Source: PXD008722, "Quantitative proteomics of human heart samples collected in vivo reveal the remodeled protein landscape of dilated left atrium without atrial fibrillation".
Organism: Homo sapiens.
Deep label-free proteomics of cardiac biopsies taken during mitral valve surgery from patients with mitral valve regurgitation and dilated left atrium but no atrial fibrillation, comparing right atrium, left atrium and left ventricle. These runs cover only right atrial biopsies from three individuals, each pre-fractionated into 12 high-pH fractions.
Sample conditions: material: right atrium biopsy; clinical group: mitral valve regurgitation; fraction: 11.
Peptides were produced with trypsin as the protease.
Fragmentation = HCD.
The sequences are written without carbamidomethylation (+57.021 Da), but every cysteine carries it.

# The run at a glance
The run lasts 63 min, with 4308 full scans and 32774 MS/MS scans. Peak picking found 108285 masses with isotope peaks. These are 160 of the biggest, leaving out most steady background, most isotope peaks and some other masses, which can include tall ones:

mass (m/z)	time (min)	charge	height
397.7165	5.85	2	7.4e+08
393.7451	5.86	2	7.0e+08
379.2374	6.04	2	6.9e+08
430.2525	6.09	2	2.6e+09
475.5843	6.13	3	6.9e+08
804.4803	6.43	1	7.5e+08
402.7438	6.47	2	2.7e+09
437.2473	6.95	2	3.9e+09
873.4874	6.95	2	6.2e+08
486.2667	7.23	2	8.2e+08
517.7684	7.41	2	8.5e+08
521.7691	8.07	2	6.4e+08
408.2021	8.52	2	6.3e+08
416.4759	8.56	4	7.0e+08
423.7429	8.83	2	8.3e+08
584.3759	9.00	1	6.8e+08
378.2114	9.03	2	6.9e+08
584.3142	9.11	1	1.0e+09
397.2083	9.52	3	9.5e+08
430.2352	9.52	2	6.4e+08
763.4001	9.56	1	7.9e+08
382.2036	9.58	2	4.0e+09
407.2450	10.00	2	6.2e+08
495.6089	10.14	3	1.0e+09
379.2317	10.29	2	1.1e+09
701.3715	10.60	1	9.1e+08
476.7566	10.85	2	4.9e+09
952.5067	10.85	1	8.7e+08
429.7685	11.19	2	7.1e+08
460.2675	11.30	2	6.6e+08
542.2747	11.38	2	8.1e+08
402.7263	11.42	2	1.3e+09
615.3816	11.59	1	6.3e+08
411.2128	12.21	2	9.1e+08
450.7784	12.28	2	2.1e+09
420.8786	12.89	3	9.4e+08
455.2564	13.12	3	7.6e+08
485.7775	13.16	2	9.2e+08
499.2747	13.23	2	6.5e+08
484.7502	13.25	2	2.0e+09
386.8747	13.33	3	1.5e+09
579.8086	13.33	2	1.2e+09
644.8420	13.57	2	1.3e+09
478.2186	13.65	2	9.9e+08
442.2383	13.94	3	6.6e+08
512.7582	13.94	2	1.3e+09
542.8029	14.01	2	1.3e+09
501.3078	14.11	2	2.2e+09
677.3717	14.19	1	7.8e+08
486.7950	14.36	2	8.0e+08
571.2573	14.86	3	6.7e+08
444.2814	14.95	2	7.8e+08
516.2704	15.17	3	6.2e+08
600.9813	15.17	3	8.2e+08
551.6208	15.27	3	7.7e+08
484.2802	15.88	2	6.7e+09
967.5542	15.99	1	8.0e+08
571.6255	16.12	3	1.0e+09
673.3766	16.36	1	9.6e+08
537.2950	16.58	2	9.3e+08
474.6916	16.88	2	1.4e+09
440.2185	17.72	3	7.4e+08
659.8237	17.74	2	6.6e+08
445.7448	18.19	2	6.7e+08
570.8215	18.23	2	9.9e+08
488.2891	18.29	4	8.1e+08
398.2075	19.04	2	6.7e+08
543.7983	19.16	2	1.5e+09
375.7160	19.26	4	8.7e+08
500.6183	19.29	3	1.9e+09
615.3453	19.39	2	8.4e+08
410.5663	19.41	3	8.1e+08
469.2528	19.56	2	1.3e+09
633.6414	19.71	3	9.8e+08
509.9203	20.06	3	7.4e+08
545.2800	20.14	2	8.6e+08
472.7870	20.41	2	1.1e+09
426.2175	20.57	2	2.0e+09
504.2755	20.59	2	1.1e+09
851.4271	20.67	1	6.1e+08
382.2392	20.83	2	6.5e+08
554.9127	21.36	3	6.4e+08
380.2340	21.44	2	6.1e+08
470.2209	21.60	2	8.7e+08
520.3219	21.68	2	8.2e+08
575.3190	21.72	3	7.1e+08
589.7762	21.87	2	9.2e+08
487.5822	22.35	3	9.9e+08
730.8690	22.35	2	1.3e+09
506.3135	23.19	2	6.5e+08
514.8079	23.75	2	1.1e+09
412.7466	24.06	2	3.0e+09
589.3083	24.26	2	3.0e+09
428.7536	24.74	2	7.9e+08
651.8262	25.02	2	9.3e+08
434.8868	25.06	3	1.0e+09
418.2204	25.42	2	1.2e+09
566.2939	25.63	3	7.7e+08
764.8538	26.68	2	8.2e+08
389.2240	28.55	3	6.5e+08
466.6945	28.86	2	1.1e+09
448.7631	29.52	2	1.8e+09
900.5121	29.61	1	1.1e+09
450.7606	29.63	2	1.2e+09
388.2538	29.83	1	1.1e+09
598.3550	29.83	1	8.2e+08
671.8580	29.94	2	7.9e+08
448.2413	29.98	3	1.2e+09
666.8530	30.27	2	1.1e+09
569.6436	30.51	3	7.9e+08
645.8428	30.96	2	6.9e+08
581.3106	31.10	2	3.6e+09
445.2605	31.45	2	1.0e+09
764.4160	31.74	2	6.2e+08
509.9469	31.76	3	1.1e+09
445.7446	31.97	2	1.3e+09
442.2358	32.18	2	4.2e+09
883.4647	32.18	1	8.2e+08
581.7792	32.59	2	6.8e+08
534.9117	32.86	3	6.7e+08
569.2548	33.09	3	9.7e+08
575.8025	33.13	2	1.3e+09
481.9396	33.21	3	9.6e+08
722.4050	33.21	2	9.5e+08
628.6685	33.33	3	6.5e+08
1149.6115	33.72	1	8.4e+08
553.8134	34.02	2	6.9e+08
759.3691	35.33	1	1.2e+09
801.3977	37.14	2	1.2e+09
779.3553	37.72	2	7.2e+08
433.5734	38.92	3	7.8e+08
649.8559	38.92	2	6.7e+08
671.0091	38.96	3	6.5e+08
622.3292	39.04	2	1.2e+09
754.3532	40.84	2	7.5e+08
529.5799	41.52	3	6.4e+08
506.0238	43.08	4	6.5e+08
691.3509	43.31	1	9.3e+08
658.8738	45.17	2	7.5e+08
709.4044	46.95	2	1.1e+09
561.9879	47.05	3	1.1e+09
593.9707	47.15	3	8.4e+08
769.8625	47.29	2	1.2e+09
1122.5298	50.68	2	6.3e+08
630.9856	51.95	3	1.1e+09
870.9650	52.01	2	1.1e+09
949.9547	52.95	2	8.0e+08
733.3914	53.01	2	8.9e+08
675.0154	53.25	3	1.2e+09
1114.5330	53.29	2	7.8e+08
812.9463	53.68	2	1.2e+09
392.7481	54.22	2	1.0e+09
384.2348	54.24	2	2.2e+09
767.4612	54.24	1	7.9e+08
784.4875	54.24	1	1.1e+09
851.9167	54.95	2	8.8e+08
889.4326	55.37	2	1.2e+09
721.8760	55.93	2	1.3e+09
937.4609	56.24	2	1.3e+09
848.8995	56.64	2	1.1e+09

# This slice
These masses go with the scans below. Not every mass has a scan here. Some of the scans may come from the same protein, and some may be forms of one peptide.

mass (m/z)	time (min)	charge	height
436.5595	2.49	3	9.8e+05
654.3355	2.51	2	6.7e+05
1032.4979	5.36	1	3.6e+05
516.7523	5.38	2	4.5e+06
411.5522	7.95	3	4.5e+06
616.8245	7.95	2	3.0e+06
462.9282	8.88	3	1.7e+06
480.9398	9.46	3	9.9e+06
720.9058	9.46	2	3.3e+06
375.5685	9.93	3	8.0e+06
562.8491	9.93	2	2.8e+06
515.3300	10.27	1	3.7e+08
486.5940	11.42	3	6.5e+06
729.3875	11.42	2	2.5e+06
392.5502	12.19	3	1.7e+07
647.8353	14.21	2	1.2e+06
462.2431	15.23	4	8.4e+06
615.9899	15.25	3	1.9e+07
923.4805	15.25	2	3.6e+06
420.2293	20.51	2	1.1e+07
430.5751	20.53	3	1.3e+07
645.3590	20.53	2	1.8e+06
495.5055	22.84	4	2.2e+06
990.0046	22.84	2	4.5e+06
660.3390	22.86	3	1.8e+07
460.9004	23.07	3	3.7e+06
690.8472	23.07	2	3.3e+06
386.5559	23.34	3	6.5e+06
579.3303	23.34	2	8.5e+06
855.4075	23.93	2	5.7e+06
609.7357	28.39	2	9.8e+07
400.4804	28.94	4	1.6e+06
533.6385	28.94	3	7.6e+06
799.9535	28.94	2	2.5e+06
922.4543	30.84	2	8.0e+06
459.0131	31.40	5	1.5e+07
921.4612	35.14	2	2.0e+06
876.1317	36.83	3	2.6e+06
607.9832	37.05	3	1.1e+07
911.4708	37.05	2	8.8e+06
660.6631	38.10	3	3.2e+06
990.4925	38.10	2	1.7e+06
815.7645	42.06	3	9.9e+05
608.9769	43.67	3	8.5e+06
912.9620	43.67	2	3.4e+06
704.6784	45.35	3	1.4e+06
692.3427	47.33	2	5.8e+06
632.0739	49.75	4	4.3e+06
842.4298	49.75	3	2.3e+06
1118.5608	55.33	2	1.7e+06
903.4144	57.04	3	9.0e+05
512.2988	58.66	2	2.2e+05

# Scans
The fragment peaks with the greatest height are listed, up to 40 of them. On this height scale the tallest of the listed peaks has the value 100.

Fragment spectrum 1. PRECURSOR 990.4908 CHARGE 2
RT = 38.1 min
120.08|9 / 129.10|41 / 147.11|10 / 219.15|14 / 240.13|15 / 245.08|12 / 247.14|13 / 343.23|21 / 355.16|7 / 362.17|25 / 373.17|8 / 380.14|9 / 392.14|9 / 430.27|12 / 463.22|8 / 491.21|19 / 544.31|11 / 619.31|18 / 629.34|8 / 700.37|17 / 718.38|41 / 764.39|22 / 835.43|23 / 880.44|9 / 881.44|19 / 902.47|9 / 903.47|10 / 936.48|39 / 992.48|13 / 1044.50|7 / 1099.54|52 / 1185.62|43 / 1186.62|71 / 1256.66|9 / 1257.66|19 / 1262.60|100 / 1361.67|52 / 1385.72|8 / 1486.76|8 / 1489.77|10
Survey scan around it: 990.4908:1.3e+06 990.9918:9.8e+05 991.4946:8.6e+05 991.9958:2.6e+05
Fragment matches: 147.11 (y1+), 343.23 (y3+), 430.27 (y4+), 544.31 (y5+), 764.39 (y7+), 835.43 (y8+), 936.48 (y9+), 1099.54 (y10+), 1262.60 (y11+), 1361.67 (y12+), 1489.77 (y13+), 247.14 (b2+), 362.17 (b3+), 491.21 (b4+), 619.31 (b5+), 718.38 (b6+), 881.44 (b7+), 1044.50 (b8+), 129.10 (y1-H2O+), 700.37 (b6-H2O+), 219.15 (a2+), 463.22 (a4+), 245.08 (internal DE), 355.16 (internal DEK-H2O), 373.17 (internal DEK), 392.14 (internal FDE), 120.08 (immonium F)
Matches:
* VFDEKVYYTAGYNSPVK [99%]

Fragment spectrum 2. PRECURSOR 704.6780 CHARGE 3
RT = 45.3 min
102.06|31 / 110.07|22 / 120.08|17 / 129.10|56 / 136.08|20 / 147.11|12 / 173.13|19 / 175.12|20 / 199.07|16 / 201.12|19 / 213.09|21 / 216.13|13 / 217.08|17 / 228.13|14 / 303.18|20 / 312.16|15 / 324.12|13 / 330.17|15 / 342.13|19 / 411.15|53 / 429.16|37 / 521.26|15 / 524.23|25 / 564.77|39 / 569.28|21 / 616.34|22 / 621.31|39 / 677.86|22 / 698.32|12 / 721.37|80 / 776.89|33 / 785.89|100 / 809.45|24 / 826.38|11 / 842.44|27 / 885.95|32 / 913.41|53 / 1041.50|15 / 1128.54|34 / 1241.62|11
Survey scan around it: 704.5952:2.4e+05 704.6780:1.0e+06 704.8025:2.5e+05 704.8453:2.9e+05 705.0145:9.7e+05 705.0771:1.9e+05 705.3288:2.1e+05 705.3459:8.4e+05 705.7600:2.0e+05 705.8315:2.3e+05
Fragment matches: 175.12 (y1+), 303.18 (y2+), 569.28 (y4+), 698.32 (y5+), 826.38 (y6+), 913.41 (y7+), 1041.50 (y8+), 521.26 (y8++), 1128.54 (y9+), 564.77 (y9++), 1241.62 (y10+), 621.31 (y10++), 677.86 (y11++), 721.37 (y12++), 785.89 (y13++), 842.44 (y14++), 885.95 (y15++), 213.09 (b2+), 342.13 (b3+), 429.16 (b4+), 776.89 (y13-H2O++), 324.12 (b3-H2O+), 411.15 (b4-H2O+), 524.23 (b5-H2O+), 173.13 (internal SL-CO), 199.07 (internal ES-H2O), 201.12 (internal SL), 216.13 (internal SK), 217.08 (internal ES), 312.16 (internal ESL-H2O), 330.17 (internal ESL), 102.06 (immonium E), 110.07 (immonium H)
Matches:
* [-17.0265]-QTESLESLLSKSQEHEQR [99%]

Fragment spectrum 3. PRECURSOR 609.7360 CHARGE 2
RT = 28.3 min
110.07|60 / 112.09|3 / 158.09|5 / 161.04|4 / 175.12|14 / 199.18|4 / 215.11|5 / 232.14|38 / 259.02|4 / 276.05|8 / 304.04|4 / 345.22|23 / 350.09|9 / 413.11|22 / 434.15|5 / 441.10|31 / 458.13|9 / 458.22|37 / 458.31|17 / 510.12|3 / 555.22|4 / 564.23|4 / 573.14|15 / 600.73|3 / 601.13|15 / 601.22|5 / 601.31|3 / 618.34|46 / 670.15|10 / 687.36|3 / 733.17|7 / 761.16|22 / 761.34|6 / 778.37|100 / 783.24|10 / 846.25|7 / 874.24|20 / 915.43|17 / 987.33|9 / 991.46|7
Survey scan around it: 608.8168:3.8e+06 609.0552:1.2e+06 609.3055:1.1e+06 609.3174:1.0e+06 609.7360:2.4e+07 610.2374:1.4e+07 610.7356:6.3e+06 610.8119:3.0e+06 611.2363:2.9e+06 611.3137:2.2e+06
Fragment matches: none made
Matches: unidentified

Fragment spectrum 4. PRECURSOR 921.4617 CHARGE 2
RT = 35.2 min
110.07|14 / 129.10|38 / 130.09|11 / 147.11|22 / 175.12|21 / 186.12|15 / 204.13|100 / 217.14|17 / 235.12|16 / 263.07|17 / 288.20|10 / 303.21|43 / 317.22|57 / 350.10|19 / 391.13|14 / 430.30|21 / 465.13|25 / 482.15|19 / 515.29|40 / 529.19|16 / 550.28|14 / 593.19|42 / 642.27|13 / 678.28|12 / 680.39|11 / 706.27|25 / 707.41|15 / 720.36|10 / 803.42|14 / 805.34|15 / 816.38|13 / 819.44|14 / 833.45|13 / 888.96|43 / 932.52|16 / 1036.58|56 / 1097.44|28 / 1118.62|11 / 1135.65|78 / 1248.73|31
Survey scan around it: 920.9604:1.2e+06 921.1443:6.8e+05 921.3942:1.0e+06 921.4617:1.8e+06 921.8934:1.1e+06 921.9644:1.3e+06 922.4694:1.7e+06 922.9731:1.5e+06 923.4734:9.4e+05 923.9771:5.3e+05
Fragment matches: 147.11 (y1+), 204.13 (y2+), 317.22 (y3+), 430.30 (y4+), 707.41 (y6+), 1036.58 (y9+), 1135.65 (y10+), 1248.73 (y11+), 350.10 (b3+), 465.13 (b4+), 593.19 (b5+), 706.27 (b6+), 805.34 (b7+), 129.10 (y1-H2O+), 130.09 (y1-NH3+), 186.12 (y2-H2O+), 1118.62 (y10-NH3+), 680.39 (y12-NH3++), 529.19 (b5-CH4SO+), 642.27 (b6-CH4SO+), 678.28 (a6+), 888.96 (precursor-CH4SO++), 263.07 (internal DM[+15.9949]), 391.13 (internal M[+15.9949]DQ)
Matches:
* SDM[+15.9949]DQIVNSKNYLIGK via the M+1 peak [99%]

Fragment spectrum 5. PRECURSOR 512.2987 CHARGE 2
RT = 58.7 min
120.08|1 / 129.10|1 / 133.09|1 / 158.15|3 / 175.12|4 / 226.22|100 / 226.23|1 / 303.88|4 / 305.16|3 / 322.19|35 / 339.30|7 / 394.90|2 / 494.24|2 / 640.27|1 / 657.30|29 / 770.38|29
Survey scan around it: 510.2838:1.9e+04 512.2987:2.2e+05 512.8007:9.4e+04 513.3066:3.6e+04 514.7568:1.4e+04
Fragment matches: none made
Matches: no peptide assigned

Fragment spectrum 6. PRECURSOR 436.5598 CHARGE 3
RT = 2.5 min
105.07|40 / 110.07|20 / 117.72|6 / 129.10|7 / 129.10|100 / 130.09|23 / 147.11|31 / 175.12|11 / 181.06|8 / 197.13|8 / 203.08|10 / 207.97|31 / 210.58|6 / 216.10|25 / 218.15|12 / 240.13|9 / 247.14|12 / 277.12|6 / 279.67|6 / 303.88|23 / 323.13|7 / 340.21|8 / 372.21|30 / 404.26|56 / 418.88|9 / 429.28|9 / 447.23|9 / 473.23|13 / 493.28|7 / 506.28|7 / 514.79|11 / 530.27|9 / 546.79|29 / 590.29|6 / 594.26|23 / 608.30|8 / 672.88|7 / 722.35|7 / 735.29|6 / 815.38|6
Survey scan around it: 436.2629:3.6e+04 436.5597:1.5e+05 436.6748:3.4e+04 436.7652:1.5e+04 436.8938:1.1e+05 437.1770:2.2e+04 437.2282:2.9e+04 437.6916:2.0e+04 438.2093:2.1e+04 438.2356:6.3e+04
Fragment matches: 147.11 (y1+), 218.15 (y2+), 493.28 (y4+), 247.14 (y4++), 608.30 (y5+), 722.35 (y6+), 546.79 (y9++), 216.10 (b2+), 473.23 (b4+), 815.38 (b7+), 129.10 (y1-H2O+), 130.09 (y1-NH3+), 429.28 (y4-CH4SO+), 590.29 (y5-H2O+), 514.79 (y9-CH4SO++)
Matches:
* SQKEINDM[+15.9949]KAK [99%]

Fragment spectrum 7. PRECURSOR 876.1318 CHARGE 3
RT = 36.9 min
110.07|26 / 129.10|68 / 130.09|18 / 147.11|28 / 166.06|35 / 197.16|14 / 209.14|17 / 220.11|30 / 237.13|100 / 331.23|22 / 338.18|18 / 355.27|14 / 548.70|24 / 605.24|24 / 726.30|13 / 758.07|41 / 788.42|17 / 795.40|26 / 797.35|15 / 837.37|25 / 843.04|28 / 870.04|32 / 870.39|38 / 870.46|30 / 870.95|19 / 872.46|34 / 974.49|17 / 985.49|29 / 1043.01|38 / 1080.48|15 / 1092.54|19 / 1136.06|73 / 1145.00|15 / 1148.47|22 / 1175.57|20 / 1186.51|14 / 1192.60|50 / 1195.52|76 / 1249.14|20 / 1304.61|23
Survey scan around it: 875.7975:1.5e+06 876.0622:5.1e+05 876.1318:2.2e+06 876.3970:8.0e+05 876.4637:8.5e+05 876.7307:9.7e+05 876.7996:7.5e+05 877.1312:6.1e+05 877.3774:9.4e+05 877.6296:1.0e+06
Fragment matches: none made
Matches: unidentified

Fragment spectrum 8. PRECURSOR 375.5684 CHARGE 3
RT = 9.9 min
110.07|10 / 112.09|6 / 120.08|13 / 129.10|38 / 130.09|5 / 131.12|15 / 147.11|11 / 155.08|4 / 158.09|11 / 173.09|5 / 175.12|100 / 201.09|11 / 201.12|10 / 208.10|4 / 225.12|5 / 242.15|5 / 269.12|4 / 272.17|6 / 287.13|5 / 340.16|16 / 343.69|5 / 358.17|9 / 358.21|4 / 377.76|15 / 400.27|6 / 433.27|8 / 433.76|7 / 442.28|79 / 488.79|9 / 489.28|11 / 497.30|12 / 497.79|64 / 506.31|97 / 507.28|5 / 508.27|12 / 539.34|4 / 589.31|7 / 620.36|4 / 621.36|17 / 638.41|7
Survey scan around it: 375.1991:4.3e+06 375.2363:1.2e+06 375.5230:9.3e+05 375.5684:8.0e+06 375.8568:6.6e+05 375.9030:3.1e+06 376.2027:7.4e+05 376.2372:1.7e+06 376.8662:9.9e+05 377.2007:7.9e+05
Fragment matches: 175.12 (y1+), 272.17 (y2+), 400.27 (y3+), 377.76 (y6++), 442.28 (y7++), 506.31 (y8++), 242.15 (b2+), 158.09 (y1-NH3+), 539.34 (y4-NH3+), 638.41 (y5-NH3+), 433.27 (y7-H2O++), 433.76 (y7-NH3++), 497.30 (y8-H2O++), 497.79 (y8-NH3++), 225.12 (b2-NH3+), 112.09 (immonium R-NH3)
Matches:
* LQEVVRKPR [99%]

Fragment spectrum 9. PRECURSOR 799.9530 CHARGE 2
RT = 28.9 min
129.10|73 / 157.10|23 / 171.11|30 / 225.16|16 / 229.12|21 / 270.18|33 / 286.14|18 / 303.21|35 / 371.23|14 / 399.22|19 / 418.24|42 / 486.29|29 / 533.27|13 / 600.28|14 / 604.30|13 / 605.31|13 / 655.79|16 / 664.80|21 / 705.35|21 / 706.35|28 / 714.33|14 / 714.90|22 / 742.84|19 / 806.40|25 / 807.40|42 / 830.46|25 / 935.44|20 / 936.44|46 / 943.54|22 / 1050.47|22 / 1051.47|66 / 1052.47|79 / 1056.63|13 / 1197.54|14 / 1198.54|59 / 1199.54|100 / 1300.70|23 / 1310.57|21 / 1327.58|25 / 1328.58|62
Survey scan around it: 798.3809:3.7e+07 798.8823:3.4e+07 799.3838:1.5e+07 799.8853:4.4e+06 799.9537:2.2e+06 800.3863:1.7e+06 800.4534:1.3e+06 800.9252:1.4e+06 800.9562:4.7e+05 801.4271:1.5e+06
Fragment matches: 486.29 (y4+), 830.46 (y7+), 943.54 (y8+), 1056.63 (y9+), 1300.70 (y11+), 714.90 (y12++), 171.11 (b2+), 129.10 (y1-H2O+), 371.23 (y3-H2O+)
Matches:
* AVKDELLSEKPEIK [90%]
Probable second peptide in the scan: LGVEFDETTADDRK (2+, m/z 798.38): 270.18 (b3+), 303.21 (y2+), 399.22 (b4+), 418.24 (y3+), 533.27 (y4+), 604.30 (y5+), 705.35 (y6+), 806.40 (y7+), 935.44 (y8+), 1050.47 (y9+), 1197.54 (y10+)

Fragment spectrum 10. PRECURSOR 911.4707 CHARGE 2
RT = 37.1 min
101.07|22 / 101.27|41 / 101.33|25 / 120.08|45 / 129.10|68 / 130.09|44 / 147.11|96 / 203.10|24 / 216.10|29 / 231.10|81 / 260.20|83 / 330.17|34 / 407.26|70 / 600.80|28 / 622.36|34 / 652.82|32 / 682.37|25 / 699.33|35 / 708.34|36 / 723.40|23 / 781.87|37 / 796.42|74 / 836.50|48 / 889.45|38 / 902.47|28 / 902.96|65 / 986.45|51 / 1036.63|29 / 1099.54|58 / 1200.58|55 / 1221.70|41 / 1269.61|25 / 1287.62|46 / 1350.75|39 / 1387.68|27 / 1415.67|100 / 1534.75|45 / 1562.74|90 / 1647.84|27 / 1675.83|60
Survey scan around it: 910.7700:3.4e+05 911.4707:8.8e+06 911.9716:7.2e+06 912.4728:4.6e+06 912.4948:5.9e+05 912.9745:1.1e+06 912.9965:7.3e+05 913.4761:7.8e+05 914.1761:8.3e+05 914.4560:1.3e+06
Fragment matches: 147.11 (y1+), 260.20 (y2+), 407.26 (y3+), 622.36 (y5+), 723.40 (y6+), 682.37 (y11++), 796.42 (y13++), 231.10 (b2+), 330.17 (b3+), 986.45 (b8+), 1099.54 (b9+), 1200.58 (b10+), 600.80 (b10++), 1287.62 (b11+), 1415.67 (b12+), 708.34 (b12++), 1562.74 (b13+), 781.87 (b13++), 1675.83 (b14+), 129.10 (y1-H2O+), 130.09 (y1-NH3+), 1269.61 (b11-H2O+), 699.33 (b12-H2O++), 203.10 (a2+), 1387.68 (a12+), 1534.75 (a13+), 1647.84 (a14+), 902.47 (precursor-H2O++), 902.96 (precursor-NH3++), 216.10 (internal SQ), 101.07 (immonium Q), 120.08 (immonium F)
Matches:
* TEVEQQRDLTSQFLK [99%]

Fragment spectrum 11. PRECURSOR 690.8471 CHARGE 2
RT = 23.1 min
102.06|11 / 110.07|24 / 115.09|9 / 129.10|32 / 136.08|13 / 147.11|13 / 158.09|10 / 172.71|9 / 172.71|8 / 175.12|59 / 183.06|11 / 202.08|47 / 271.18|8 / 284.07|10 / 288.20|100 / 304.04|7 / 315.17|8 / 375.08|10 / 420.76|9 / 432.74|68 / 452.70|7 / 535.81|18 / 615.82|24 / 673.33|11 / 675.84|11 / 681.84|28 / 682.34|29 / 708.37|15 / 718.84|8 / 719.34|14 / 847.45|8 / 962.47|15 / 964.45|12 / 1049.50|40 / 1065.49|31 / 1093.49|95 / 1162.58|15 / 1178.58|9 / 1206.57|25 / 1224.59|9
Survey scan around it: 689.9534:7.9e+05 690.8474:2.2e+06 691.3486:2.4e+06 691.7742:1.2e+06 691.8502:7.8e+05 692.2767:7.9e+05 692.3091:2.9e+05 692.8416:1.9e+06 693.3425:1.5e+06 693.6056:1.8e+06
Fragment matches: 175.12 (y1+), 288.20 (y2+), 708.37 (y5+), 432.74 (y6++), 202.08 (b2+), 315.17 (b3+), 673.33 (b6+), 964.45 (b8+), 1093.49 (b9+), 1206.57 (b10+), 158.09 (y1-NH3+), 271.18 (y2-NH3+), 847.45 (y6-NH3+), 962.47 (y7-NH3+), 1049.50 (y8-NH3+), 1162.58 (y9-NH3+), 1065.49 (a9+), 1178.58 (a10+), 681.84 (precursor-H2O++), 682.34 (precursor-NH3++), 102.06 (immonium E), 136.08 (immonium Y)
Matches:
* SNLSDRYQELR [99%]

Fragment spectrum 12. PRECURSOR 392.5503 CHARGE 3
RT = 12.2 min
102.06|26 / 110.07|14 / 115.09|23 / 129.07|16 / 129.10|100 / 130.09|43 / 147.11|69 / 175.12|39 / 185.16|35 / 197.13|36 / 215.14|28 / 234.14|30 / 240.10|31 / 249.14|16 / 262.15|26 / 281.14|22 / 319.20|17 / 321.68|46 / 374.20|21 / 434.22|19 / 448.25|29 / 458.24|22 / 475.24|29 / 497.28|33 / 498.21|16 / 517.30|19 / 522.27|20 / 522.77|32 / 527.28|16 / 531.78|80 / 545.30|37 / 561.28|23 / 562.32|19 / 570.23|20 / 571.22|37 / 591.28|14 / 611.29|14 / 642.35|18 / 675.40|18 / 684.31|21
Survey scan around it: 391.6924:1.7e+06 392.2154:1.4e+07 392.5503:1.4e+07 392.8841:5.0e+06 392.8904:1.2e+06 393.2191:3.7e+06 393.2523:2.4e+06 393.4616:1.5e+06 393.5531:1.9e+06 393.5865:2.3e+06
Fragment matches: 175.12 (y1+), 262.15 (y2+), 448.25 (y4+), 475.24 (y8++), 531.78 (y9++), 522.77 (y9-H2O++), 102.06 (immonium E)
Matches:
* LLRSEESVSR [80%]

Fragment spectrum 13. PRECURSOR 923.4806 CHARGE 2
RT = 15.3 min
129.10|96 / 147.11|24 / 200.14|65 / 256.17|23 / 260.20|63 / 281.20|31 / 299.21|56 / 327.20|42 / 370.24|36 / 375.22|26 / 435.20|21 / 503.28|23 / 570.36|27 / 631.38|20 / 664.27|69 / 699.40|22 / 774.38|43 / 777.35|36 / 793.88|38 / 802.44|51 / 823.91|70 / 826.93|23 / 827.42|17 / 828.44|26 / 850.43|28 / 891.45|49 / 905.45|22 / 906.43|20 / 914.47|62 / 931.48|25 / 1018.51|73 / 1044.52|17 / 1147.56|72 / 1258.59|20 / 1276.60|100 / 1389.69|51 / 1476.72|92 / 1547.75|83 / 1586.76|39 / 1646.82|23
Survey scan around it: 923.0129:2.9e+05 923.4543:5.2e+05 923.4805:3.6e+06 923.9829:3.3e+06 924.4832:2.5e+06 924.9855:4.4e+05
Fragment matches: 147.11 (y1+), 260.20 (y2+), 375.22 (y3+), 503.28 (y4+), 631.38 (y5+), 802.44 (y7+), 931.48 (y8+), 1018.51 (y9+), 1147.56 (y10+), 1276.60 (y11+), 1389.69 (y12+), 1476.72 (y13+), 1547.75 (y14+), 774.38 (y14++), 1646.82 (y15+), 823.91 (y15++), 200.14 (b2+), 299.21 (b3+), 370.24 (b4+), 570.36 (b6+), 699.40 (b7+), 828.44 (b8+), 1044.52 (b10+), 1586.76 (b15+), 793.88 (b15++), 850.43 (b16++), 129.10 (y1-H2O+), 1258.59 (y11-H2O+), 281.20 (b3-H2O+), 914.47 (precursor-H2O++)
Matches:
* AKVASLEESEGNKQDLK [99%]

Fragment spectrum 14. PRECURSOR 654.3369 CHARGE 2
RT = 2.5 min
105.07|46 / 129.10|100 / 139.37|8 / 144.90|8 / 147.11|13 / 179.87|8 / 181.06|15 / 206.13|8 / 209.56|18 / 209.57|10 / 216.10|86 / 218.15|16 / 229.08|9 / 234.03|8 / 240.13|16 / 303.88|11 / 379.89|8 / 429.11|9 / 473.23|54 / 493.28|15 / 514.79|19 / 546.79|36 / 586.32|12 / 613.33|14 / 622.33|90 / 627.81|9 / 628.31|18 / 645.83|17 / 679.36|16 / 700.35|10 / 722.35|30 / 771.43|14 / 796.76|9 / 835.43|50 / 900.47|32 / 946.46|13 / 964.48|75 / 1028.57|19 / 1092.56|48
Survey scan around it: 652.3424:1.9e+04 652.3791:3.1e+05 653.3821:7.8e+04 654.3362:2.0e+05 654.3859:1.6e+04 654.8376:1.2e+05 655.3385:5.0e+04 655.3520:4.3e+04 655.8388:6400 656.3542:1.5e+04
Same neutral mass as scan 6, in a different charge state and at about the same time. Recurring here: that scan's b2+, b4+, y1+, y2+, y4+, y6+ and y9++.
Fragment matches: 147.11 (y1+), 218.15 (y2+), 493.28 (y4+), 722.35 (y6+), 835.43 (y7+), 964.48 (y8+), 1092.56 (y9+), 546.79 (y9++), 216.10 (b2+), 473.23 (b4+), 586.32 (b5+), 700.35 (b6+), 129.10 (y1-H2O+), 771.43 (y7-CH4SO+), 900.47 (y8-CH4SO+), 946.46 (y8-H2O+), 1028.57 (y9-CH4SO+), 514.79 (y9-CH4SO++), 622.33 (precursor-CH4SO++), 645.83 (precursor-NH3++)
Matches:
* SQKEINDM[+15.9949]KAK [99%]

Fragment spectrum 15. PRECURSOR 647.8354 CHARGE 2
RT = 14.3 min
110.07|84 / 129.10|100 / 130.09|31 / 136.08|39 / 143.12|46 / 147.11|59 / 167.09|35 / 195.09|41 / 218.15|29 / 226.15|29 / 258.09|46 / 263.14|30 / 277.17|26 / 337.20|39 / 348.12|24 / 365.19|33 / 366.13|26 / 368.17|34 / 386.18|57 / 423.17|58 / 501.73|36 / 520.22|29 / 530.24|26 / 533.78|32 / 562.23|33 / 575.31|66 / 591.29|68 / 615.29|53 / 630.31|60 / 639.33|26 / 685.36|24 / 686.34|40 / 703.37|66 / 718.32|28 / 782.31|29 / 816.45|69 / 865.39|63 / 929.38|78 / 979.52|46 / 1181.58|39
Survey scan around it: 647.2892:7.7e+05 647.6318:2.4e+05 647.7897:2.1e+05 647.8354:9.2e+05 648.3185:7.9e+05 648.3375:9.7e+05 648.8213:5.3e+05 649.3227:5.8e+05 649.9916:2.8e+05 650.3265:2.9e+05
Fragment matches: 147.11 (y1+), 575.31 (y5+), 703.37 (y6+), 816.45 (y7+), 979.52 (y8+), 533.78 (y9++), 1181.58 (y10+), 591.29 (y10++), 129.10 (y1-H2O+), 130.09 (y1-NH3+), 685.36 (y6-H2O+), 686.34 (y6-NH3+), 348.12 (internal N[+0.9840]SY-H2O), 366.13 (internal N[+0.9840]SY), 136.08 (immonium Y)
Matches:
* LN[+0.9840]SYIQGKNEK [99%]

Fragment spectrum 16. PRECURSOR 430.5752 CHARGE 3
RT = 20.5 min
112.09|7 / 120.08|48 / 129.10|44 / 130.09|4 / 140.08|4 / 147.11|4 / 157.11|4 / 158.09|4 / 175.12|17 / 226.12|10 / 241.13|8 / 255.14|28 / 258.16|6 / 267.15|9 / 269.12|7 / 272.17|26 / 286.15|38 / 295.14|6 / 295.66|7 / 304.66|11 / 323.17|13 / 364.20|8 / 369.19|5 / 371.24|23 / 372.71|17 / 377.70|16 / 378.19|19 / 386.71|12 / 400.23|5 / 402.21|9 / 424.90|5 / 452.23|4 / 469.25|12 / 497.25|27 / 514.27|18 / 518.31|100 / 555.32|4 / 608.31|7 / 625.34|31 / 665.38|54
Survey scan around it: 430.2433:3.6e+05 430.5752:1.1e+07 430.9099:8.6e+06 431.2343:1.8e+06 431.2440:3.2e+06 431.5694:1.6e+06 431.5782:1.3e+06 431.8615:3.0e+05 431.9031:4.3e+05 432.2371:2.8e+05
Fragment matches: 175.12 (y1+), 272.17 (y2+), 371.24 (y3+), 518.31 (y4+), 665.38 (y5+), 286.15 (b2+), 497.25 (b4+), 625.34 (b5+), 386.71 (b6++), 157.11 (y1-H2O+), 158.09 (y1-NH3+), 255.14 (y2-NH3+), 269.12 (b2-NH3+), 608.31 (b5-NH3+), 304.66 (b5-NH3++), 377.70 (b6-H2O++), 378.19 (b6-NH3++), 258.16 (a2+), 469.25 (a4+), 424.90 (precursor-NH3+++), 267.15 (internal FF-CO), 295.14 (internal FF), 112.09 (immonium R-NH3), 120.08 (immonium F)
Matches:
* REPNKFFVPR [99%]

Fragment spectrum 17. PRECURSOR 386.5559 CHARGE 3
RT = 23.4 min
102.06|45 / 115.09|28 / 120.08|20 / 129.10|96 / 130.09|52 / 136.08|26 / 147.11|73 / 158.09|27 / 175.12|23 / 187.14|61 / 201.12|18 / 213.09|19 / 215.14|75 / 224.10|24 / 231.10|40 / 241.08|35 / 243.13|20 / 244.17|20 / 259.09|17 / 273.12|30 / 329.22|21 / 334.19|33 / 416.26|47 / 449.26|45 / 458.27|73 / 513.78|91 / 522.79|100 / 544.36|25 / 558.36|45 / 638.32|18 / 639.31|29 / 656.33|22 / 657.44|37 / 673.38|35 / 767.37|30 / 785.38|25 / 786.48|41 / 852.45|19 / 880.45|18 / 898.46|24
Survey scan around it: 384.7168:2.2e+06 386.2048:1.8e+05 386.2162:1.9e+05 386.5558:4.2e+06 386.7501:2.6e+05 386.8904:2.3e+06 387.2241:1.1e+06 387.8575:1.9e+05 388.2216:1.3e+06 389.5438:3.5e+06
Fragment matches: 147.11 (y1+), 544.36 (y4+), 657.44 (y5+), 329.22 (y5++), 786.48 (y6+), 458.27 (y7++), 522.79 (y8++), 243.13 (b2+), 898.46 (b7+), 129.10 (y1-H2O+), 130.09 (y1-NH3+), 449.26 (y7-H2O++), 513.78 (y8-H2O++), 880.45 (b7-H2O+), 215.14 (a2+), 231.10 (internal EE-CO), 241.08 (internal EE-H2O), 259.09 (internal EE), 102.06 (immonium E)
Matches:
* LEEELRQLK [99%]

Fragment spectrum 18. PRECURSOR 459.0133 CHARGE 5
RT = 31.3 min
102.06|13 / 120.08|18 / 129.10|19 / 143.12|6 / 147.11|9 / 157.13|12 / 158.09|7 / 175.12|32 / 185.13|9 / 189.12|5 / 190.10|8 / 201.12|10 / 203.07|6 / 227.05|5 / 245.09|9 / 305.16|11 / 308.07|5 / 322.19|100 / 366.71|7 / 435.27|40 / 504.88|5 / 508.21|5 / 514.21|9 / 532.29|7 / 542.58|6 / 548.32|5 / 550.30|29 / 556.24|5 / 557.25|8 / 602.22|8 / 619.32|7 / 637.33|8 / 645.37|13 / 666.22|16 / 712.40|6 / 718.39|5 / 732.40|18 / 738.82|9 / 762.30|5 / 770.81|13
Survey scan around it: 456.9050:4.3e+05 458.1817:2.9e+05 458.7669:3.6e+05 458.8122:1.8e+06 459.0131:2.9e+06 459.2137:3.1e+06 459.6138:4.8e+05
Fragment matches: none made
Matches: unidentified

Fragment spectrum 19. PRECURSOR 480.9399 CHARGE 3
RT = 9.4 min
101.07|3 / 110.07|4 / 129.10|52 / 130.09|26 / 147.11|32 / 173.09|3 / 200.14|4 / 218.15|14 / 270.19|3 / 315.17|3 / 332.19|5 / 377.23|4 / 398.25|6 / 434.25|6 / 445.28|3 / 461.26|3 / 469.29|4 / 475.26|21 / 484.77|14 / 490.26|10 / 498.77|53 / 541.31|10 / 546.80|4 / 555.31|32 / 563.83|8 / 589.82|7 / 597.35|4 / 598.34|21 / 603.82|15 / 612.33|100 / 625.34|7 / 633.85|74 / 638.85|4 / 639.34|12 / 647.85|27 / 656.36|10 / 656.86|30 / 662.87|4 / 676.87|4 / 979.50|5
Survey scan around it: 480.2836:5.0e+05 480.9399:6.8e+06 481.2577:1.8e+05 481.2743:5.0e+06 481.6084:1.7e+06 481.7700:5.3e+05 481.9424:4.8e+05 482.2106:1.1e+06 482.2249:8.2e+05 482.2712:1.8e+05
Fragment matches: 147.11 (y1+), 218.15 (y2+), 332.19 (y3+), 445.28 (y4+), 270.19 (b2+), 398.25 (b3+), 469.29 (b4+), 597.35 (b5+), 377.23 (b6++), 434.25 (b7++), 498.77 (b8++), 555.31 (b9++), 612.33 (b10++), 647.85 (b11++), 129.10 (y1-H2O+), 130.09 (y1-NH3+), 200.14 (y2-H2O+), 315.17 (y3-NH3+), 633.85 (y11-H2O++), 979.50 (b8-NH3+), 490.26 (b8-NH3++), 546.80 (b9-NH3++), 603.82 (b10-NH3++), 638.85 (b11-H2O++), 639.34 (b11-NH3++), 475.26 (precursor-NH3+++), 101.07 (immonium Q)
Matches:
* RLQAQRNELNAK [99%]

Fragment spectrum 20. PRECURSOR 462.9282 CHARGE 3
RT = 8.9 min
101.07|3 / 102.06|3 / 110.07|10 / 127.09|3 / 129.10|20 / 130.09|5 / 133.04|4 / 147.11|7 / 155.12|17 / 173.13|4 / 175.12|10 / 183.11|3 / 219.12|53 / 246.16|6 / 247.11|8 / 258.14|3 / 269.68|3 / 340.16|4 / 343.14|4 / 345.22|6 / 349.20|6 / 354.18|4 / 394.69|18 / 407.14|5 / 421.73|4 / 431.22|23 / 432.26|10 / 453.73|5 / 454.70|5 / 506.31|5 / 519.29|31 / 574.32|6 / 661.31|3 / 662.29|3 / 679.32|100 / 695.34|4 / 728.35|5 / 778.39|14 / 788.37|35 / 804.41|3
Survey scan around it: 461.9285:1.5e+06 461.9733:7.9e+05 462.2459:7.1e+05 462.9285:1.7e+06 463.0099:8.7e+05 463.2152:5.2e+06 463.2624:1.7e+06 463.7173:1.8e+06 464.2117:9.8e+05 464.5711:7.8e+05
Fragment matches: 147.11 (y1+), 574.32 (y5+), 804.41 (y7+), 129.10 (y1-H2O+), 130.09 (y1-NH3+), 258.14 (y2-H2O+), 101.07 (immonium Q), 102.06 (immonium E)
Matches:
* KRGLQTEAQVEK [90%]

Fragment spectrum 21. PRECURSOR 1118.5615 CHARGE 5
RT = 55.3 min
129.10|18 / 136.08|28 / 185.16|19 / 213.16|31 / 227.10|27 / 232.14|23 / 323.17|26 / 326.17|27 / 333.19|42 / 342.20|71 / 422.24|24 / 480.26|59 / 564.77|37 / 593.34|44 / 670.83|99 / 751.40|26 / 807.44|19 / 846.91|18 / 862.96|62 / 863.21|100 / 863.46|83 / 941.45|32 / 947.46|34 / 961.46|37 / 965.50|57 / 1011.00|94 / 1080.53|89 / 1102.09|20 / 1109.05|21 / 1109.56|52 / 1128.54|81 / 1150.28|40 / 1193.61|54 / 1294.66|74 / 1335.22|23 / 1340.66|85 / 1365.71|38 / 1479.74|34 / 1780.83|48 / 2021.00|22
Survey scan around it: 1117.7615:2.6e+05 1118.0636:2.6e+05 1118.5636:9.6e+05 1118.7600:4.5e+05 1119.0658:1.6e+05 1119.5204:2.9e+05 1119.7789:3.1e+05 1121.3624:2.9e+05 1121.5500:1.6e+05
Fragment matches: none made
Matches: no reliable match

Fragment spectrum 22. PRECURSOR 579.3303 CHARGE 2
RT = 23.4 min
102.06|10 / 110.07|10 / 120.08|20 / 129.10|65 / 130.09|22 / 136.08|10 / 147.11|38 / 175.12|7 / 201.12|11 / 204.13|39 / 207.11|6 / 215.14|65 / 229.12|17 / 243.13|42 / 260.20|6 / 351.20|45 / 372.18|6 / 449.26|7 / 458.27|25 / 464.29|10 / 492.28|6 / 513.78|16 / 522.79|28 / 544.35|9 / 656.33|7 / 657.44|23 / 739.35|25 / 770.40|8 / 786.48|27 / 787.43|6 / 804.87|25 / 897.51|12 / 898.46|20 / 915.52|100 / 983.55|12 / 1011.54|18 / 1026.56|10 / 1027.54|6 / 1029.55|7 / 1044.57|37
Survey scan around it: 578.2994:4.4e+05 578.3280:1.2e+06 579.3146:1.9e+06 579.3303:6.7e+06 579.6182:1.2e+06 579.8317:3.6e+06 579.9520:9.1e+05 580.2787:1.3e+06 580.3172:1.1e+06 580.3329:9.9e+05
Same neutral mass as scan 17, in a different charge state and at about the same time. The peaks in common include scan 17's b2+, b7+, y1+, y4+, y5+, y6+, y7++ and y8++.
Fragment matches: 147.11 (y1+), 260.20 (y2+), 544.35 (y4+), 657.44 (y5+), 786.48 (y6+), 915.52 (y7+), 458.27 (y7++), 1044.57 (y8+), 522.79 (y8++), 243.13 (b2+), 372.18 (b3+), 770.40 (b6+), 898.46 (b7+), 1011.54 (b8+), 129.10 (y1-H2O+), 130.09 (y1-NH3+), 897.51 (y7-H2O+), 449.26 (y7-H2O++), 1026.56 (y8-H2O+), 1027.54 (y8-NH3+), 513.78 (y8-H2O++), 215.14 (a2+), 983.55 (a8+), 102.06 (immonium E)
Matches:
* LEEELRQLK [99%]

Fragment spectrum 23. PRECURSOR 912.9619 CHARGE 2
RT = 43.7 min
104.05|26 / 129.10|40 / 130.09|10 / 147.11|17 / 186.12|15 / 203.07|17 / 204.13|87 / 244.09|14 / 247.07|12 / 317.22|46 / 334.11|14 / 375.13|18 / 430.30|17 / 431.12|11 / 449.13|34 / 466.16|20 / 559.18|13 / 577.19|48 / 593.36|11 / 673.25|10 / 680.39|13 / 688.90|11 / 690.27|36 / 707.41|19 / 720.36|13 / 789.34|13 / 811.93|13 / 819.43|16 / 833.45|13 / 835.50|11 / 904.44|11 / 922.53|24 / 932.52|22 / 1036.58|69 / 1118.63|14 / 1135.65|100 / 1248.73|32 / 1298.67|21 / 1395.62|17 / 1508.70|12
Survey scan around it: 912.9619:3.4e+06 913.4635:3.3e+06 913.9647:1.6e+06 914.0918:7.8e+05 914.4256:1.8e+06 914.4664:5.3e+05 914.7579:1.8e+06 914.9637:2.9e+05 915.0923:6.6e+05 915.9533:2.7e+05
Fragment matches: 147.11 (y1+), 204.13 (y2+), 317.22 (y3+), 430.30 (y4+), 593.36 (y5+), 707.41 (y6+), 835.50 (y7+), 922.53 (y8+), 1036.58 (y9+), 1135.65 (y10+), 1248.73 (y11+), 688.90 (y12++), 811.93 (y14++), 203.07 (b2+), 334.11 (b3+), 449.13 (b4+), 577.19 (b5+), 690.27 (b6+), 789.34 (b7+), 1395.62 (b12+), 1508.70 (b13+), 129.10 (y1-H2O+), 130.09 (y1-NH3+), 186.12 (y2-H2O+), 1118.63 (y10-NH3+), 680.39 (y12-NH3++), 431.12 (b4-H2O+), 559.18 (b5-H2O+), 673.25 (b6-NH3+), 904.44 (precursor-NH3++), 244.09 (internal DQ), 247.07 (internal DM), 375.13 (internal MDQ), 104.05 (immonium M)
Matches:
* SDMDQIVNSKNYLIGK [99%]

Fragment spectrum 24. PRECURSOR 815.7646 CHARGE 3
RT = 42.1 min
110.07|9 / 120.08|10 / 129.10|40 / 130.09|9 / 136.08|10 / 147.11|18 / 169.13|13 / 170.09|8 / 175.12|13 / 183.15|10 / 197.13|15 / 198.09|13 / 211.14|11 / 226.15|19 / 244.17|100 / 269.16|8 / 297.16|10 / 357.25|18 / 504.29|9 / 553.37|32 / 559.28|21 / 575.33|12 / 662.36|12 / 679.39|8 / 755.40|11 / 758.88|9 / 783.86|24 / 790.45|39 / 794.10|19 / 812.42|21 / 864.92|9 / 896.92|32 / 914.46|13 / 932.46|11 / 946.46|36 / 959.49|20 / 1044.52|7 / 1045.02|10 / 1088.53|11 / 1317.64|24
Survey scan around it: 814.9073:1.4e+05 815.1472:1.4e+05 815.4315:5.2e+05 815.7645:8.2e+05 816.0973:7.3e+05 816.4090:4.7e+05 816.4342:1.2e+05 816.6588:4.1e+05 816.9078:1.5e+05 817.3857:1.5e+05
Fragment matches: 147.11 (y1+), 244.17 (y2+), 357.25 (y3+), 553.37 (y5+), 504.29 (b4+), 575.33 (b5+), 662.36 (b6+), 790.45 (b7+), 758.88 (b13++), 896.92 (b15++), 946.46 (b16++), 1044.52 (b18++), 129.10 (y1-H2O+), 130.09 (y1-NH3+), 226.15 (y2-H2O+), 794.10 (precursor-CH4SO+++), 169.13 (internal VP-CO), 183.15 (internal PL-CO), 197.13 (internal VP), 211.14 (internal PL), 120.08 (immonium F), 1045.02 (b18++ iso1)
Matches:
* TRFVASKPLEEEEM[+15.9949]EVPVLPK via the M+1 peak [90%]

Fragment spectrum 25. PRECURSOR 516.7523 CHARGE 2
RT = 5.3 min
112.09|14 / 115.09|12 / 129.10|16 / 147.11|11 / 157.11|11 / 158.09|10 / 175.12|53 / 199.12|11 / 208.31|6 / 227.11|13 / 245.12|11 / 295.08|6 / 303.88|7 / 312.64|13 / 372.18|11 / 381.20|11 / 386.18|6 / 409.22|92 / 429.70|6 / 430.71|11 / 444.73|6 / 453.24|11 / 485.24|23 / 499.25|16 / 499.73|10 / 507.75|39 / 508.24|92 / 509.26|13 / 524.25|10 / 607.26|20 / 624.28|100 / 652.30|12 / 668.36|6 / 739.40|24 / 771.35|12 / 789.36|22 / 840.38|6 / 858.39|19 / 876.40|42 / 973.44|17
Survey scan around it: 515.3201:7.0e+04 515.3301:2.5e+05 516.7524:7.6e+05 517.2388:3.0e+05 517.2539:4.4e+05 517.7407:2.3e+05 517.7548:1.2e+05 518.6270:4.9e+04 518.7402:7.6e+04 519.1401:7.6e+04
Fragment matches: 175.12 (y1+), 409.22 (y3+), 524.25 (y4+), 652.30 (y5+), 789.36 (y6+), 876.40 (y7+), 381.20 (b3+), 509.26 (b4+), 624.28 (b5+), 312.64 (b5++), 771.35 (b6+), 386.18 (b6++), 858.39 (b7+), 429.70 (b7++), 157.11 (y1-H2O+), 158.09 (y1-NH3+), 245.12 (y2-NH3+), 227.11 (b2-NH3+), 607.26 (b5-NH3+), 840.38 (b7-H2O+), 507.75 (precursor-H2O++), 508.24 (precursor-NH3++), 112.09 (immonium R-NH3)
Matches:
* RSHQDFSR [99%]

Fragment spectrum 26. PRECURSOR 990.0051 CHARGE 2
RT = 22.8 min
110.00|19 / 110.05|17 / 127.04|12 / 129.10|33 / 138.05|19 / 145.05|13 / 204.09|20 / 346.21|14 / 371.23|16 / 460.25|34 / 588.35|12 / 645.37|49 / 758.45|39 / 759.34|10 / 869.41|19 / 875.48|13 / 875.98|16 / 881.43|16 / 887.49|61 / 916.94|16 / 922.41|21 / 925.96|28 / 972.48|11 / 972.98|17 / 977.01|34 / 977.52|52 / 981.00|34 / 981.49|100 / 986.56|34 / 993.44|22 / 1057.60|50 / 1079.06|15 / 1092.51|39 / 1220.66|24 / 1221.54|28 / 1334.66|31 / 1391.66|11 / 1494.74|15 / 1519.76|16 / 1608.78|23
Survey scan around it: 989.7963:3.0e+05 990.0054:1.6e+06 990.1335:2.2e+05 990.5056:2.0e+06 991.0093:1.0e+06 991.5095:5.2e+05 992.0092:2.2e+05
Fragment matches: 346.21 (y3+), 460.25 (y4+), 588.35 (y5+), 645.37 (y6+), 758.45 (y7+), 887.49 (y8+), 986.56 (y9+), 1057.60 (y10+), 1220.66 (y11+), 1494.74 (y13+), 1608.78 (y14+), 869.41 (y15++), 925.96 (y16++), 371.23 (b3+), 759.34 (b6+), 922.41 (b7+), 993.44 (b8+), 1092.51 (b9+), 1391.66 (b12+), 1519.76 (b13+), 881.43 (b15++), 129.10 (y1-H2O+), 981.00 (precursor-H2O++), 981.49 (precursor-NH3++)
Matches:
* KLENCNYAVELGKNQAK [99%]

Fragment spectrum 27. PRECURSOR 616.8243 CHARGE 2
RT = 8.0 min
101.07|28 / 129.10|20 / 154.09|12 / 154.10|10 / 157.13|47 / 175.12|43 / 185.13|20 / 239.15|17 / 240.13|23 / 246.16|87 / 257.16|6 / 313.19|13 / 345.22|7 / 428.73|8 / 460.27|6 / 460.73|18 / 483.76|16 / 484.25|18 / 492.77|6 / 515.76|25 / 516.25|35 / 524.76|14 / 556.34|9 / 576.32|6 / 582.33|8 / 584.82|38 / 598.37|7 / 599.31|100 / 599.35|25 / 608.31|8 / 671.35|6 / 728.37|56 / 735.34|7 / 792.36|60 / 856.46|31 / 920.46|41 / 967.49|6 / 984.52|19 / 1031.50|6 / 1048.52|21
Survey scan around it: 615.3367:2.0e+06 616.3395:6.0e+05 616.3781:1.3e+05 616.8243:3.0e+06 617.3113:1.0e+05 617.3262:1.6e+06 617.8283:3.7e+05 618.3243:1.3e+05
Fragment matches: 175.12 (y1+), 246.16 (y2+), 345.22 (y3+), 735.34 (y6+), 792.36 (y7+), 920.46 (y8+), 460.73 (y8++), 1048.52 (y9+), 524.76 (y9++), 185.13 (b2+), 313.19 (b3+), 671.35 (y6-CH4SO+), 728.37 (y7-CH4SO+), 856.46 (y8-CH4SO+), 428.73 (y8-CH4SO++), 984.52 (y9-CH4SO+), 1031.50 (y9-NH3+), 492.77 (y9-CH4SO++), 515.76 (y9-H2O++), 516.25 (y9-NH3++), 157.13 (a2+), 584.82 (precursor-CH4SO++), 608.31 (precursor-NH3++), 257.16 (internal QK), 101.07 (immonium Q)
Matches:
* AIQKGNM[+15.9949]EVAR [99%]

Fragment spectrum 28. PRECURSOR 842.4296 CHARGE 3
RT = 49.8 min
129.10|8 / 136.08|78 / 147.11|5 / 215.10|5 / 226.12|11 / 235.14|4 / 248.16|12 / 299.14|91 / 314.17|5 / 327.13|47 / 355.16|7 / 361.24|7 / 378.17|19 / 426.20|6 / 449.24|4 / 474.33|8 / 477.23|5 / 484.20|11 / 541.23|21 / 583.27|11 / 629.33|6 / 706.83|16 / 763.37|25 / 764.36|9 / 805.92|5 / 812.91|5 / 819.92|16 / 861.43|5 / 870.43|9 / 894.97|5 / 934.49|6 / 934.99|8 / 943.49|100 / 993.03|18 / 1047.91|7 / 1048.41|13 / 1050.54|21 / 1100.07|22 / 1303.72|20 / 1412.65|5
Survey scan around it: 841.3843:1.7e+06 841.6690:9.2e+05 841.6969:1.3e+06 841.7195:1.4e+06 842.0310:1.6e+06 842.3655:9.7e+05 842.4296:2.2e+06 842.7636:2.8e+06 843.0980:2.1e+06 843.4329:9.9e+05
Fragment matches: 147.11 (y1+), 248.16 (y2+), 361.24 (y3+), 474.33 (y4+), 1303.72 (y10+), 894.97 (y14++), 943.49 (y15++), 993.03 (y16++), 1050.54 (y17++), 1100.07 (y18++), 327.13 (b2+), 426.20 (b3+), 541.23 (b4+), 129.10 (y1-H2O+), 934.49 (y15-H2O++), 934.99 (y15-NH3++), 299.14 (a2+), 215.10 (internal VD), 226.12 (internal PQ), 314.17 (internal VDV), 355.16 (internal PQE), 378.17 (internal YVD), 477.23 (internal YVDV), 484.20 (internal PQEE), 583.27 (internal PQEEV), 136.08 (immonium Y)
Matches:
* YYVDVPQEEVPFRYHELITK [99%]

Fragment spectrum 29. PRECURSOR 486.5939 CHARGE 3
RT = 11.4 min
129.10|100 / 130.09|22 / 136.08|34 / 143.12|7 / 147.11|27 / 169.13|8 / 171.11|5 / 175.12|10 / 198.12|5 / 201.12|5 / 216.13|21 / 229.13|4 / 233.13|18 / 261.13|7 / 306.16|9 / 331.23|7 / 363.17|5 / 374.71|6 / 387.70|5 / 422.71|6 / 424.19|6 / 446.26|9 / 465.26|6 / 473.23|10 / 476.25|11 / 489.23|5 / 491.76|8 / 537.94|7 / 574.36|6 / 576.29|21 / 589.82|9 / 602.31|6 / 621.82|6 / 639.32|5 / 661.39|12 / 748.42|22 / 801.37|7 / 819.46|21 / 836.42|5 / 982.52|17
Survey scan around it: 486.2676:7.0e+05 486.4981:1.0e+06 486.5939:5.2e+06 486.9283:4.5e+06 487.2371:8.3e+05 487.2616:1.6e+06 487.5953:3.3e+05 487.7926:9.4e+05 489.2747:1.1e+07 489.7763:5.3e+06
Fragment matches: 147.11 (y1+), 331.23 (y3+), 446.26 (y4+), 574.36 (y5+), 661.39 (y6+), 748.42 (y7+), 374.71 (y7++), 819.46 (y8+), 982.52 (y9+), 491.76 (y9++), 621.82 (y11++), 216.13 (b2+), 363.17 (b3+), 476.25 (b4+), 639.32 (b5+), 129.10 (y1-H2O+), 130.09 (y1-NH3+), 589.82 (y11-CH4SO++), 198.12 (b2-H2O+), 465.26 (precursor-CH4SO+++), 233.13 (internal M[+15.9949]I-CO), 261.13 (internal M[+15.9949]I), 424.19 (internal M[+15.9949]IY), 136.08 (immonium Y)
Matches:
* SKM[+15.9949]IYASSKDAIK [99%]

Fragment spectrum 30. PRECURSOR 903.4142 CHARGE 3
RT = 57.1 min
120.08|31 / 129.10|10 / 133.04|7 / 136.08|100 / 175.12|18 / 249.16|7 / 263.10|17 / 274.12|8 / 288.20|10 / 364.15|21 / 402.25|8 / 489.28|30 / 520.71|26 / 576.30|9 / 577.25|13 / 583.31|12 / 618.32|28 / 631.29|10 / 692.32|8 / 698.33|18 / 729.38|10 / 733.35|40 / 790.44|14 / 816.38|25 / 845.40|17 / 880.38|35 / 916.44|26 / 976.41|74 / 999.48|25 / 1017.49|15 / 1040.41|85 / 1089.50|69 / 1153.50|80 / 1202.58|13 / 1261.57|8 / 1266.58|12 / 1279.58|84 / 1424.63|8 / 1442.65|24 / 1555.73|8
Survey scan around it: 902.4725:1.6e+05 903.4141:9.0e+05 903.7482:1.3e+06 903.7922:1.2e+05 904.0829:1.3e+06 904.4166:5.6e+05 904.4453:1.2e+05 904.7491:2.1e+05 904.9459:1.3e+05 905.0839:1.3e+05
Fragment matches: 175.12 (y1+), 288.20 (y2+), 402.25 (y3+), 489.28 (y4+), 618.32 (y5+), 733.35 (y6+), 880.38 (y7+), 1040.41 (y8+), 520.71 (y8++), 1153.50 (y9+), 577.25 (y9++), 1266.58 (y10+), 583.31 (b5+), 698.33 (b6+), 845.40 (b7+), 916.44 (b8+), 1017.49 (b9+), 1279.58 (b11+), 1442.65 (b12+), 1555.73 (b13+), 816.38 (y7-CH4SO+), 976.41 (y8-CH4SO+), 1089.50 (y9-CH4SO+), 1202.58 (y10-CH4SO+), 999.48 (b9-H2O+), 1261.57 (b11-H2O+), 631.29 (b11-H2O++), 1424.63 (b12-H2O+), 263.10 (internal DF), 274.12 (internal LC), 364.15 (internal TFD), 120.08 (immonium F), 133.04 (immonium C(cam)), 136.08 (immonium Y)
Matches:
* [-17.0265]-QITKEDFATFDYILCM[+15.9949]DESNLR [99%]

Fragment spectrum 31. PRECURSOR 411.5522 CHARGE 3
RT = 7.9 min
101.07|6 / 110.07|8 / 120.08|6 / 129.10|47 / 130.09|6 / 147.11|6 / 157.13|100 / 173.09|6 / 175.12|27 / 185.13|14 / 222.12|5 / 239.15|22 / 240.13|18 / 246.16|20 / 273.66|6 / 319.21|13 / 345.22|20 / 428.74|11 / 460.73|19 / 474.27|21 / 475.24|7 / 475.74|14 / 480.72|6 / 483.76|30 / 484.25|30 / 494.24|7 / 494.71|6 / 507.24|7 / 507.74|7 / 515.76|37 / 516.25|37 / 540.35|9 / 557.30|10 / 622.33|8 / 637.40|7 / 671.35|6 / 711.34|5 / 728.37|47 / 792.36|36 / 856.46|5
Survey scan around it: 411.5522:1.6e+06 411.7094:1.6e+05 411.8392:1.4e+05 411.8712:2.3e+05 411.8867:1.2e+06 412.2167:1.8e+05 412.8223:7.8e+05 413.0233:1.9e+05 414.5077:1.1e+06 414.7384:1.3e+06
The same neutral mass as scan 27, at another charge and at about the same time. Shared peaks include scan 27's b2+, y1+, y2+, y3+, y7+ and y8++.
Fragment matches: 175.12 (y1+), 246.16 (y2+), 345.22 (y3+), 474.27 (y4+), 792.36 (y7+), 460.73 (y8++), 185.13 (b2+), 557.30 (y5-CH4SO+), 671.35 (y6-CH4SO+), 728.37 (y7-CH4SO+), 856.46 (y8-CH4SO+), 428.74 (y8-CH4SO++), 515.76 (y9-H2O++), 516.25 (y9-NH3++), 157.13 (a2+), 101.07 (immonium Q)
Matches:
* AIQKGNM[+15.9949]EVAR [99%]

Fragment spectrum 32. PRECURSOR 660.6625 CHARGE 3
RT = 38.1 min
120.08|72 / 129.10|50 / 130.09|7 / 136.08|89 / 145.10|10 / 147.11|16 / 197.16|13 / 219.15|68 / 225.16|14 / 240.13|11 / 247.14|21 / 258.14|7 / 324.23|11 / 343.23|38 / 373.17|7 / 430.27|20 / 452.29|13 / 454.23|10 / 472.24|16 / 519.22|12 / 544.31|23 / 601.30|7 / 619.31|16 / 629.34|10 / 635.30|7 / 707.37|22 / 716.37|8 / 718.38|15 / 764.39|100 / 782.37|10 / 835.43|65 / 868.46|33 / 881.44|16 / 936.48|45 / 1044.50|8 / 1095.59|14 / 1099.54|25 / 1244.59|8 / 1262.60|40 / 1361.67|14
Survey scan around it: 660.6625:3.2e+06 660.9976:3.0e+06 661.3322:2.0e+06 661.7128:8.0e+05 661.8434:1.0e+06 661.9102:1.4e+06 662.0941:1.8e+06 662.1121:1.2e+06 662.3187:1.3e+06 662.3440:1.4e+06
Same neutral mass as scan 1, at another charge and at about the same time. The peaks in common include scan 1's y4+, y5+, y7+, y8+, y9+, y10+, y11+ and y12+.
Fragment matches: 147.11 (y1+), 343.23 (y3+), 430.27 (y4+), 544.31 (y5+), 707.37 (y6+), 764.39 (y7+), 835.43 (y8+), 936.48 (y9+), 1099.54 (y10+), 1262.60 (y11+), 1361.67 (y12+), 247.14 (b2+), 619.31 (b5+), 718.38 (b6+), 881.44 (b7+), 1044.50 (b8+), 129.10 (y1-H2O+), 130.09 (y1-NH3+), 1244.59 (y11-H2O+), 601.30 (b5-H2O+), 219.15 (a2+), 240.13 (internal EK-H2O), 258.14 (internal EK), 373.17 (internal DEK), 472.24 (internal DEKV), 120.08 (immonium F), 136.08 (immonium Y)
Matches:
* VFDEKVYYTAGYNSPVK [99%]

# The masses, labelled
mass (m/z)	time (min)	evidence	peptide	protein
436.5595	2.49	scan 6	SQKEINDM[+15.9949]KAK	CKAP4
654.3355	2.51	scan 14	SQKEINDM[+15.9949]KAK	CKAP4
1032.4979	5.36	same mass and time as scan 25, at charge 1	RSHQDFSR	CKAP4
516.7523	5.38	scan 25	RSHQDFSR	CKAP4
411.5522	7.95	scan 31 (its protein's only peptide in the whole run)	AIQKGNM[+15.9949]EVAR	CHMP1B (rests on one peptide)
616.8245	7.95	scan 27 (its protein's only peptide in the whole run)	AIQKGNM[+15.9949]EVAR	CHMP1B (rests on one peptide)
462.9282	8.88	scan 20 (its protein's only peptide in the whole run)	KRGLQTEAQVEK	CTTNBP2NL (rests on one peptide)
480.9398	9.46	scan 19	RLQAQRNELNAK	PSMC5
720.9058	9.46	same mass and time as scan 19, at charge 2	RLQAQRNELNAK	PSMC5
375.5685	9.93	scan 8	LQEVVRKPR	VPS37C
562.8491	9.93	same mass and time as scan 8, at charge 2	LQEVVRKPR	VPS37C
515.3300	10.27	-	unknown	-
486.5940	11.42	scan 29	SKM[+15.9949]IYASSKDAIK	CFL1 (or a close relative)
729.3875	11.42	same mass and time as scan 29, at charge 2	SKM[+15.9949]IYASSKDAIK	CFL1 (or a close relative)
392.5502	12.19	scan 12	LLRSEESVSR (uncertain)	CKAP4, if the peptide is right
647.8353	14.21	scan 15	LN[+0.9840]SYIQGKNEK	HEBP2
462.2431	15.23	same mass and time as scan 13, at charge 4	AKVASLEESEGNKQDLK	CKAP4
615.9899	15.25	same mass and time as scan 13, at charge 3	AKVASLEESEGNKQDLK	CKAP4
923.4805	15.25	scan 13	AKVASLEESEGNKQDLK	CKAP4
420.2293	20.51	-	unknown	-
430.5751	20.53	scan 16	REPNKFFVPR	PYGM
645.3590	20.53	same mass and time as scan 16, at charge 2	REPNKFFVPR	PYGM
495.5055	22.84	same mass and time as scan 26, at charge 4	KLENCNYAVELGKNQAK	LCP1
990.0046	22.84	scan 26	KLENCNYAVELGKNQAK	LCP1
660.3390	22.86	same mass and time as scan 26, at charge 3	KLENCNYAVELGKNQAK	LCP1
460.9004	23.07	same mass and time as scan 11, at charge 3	SNLSDRYQELR	VPS37C
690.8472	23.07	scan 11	SNLSDRYQELR	VPS37C
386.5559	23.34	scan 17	LEEELRQLK	CKAP4 (or a close relative)
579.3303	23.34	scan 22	LEEELRQLK	CKAP4 (or a close relative)
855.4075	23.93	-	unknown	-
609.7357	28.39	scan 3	unknown	-
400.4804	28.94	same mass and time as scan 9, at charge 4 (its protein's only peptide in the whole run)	AVKDELLSEKPEIK	NFIB (rests on one peptide)
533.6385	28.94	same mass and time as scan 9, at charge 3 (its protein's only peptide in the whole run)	AVKDELLSEKPEIK	NFIB (rests on one peptide)
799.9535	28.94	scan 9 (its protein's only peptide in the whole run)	AVKDELLSEKPEIK	NFIB (rests on one peptide)
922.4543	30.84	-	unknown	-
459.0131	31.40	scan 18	unknown	-
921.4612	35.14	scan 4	SDM[+15.9949]DQIVNSKNYLIGK via the M+1 peak	NIBAN1
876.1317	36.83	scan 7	unknown	-
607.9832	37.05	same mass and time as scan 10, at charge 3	TEVEQQRDLTSQFLK	NIBAN1
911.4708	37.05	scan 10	TEVEQQRDLTSQFLK	NIBAN1
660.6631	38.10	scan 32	VFDEKVYYTAGYNSPVK	HEBP2
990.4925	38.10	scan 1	VFDEKVYYTAGYNSPVK	HEBP2
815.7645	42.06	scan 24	TRFVASKPLEEEEM[+15.9949]EVPVLPK via the M+1 peak	-
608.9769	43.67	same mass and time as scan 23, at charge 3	SDMDQIVNSKNYLIGK	NIBAN1
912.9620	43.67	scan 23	SDMDQIVNSKNYLIGK	NIBAN1
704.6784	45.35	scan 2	[-17.0265]-QTESLESLLSKSQEHEQR	CKAP4
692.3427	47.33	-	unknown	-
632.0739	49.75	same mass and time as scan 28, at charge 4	YYVDVPQEEVPFRYHELITK	TBCEL
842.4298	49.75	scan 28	YYVDVPQEEVPFRYHELITK	TBCEL
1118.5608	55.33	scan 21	unknown	-
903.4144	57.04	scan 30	[-17.0265]-QITKEDFATFDYILCM[+15.9949]DESNLR	ACP1
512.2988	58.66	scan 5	unknown	-

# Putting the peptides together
- Scans 1, 15 and 32: 2 peptides of Heme-binding protein 2 (HEBP2, Q9Y5Z4). These scans cover residues 69-79 and 168-184 of its 205 residues.
- Scans 2, 6, 13, 14, 17, 22 and 25: 5 peptides of Cytoskeleton-associated protein 4 (CKAP4, Q07065). These scans cover residues 139-146, 262-287, 373-381 and 430-447 of its 602 residues. 1 of the peptides could also come from a close relative. Scan 12 may belong here too.
- Scans 4, 10 and 23: 2 peptides of Protein Niban 1 (NIBAN1, Q9BZQ8). These scans cover residues 46-60 and 311-326 of its 928 residues.
- Scans 8 and 11: 2 peptides of Vacuolar protein sorting-associated protein 37C (VPS37C, A5D8V6). These scans cover residues 65-75 and 153-161 of its 355 residues.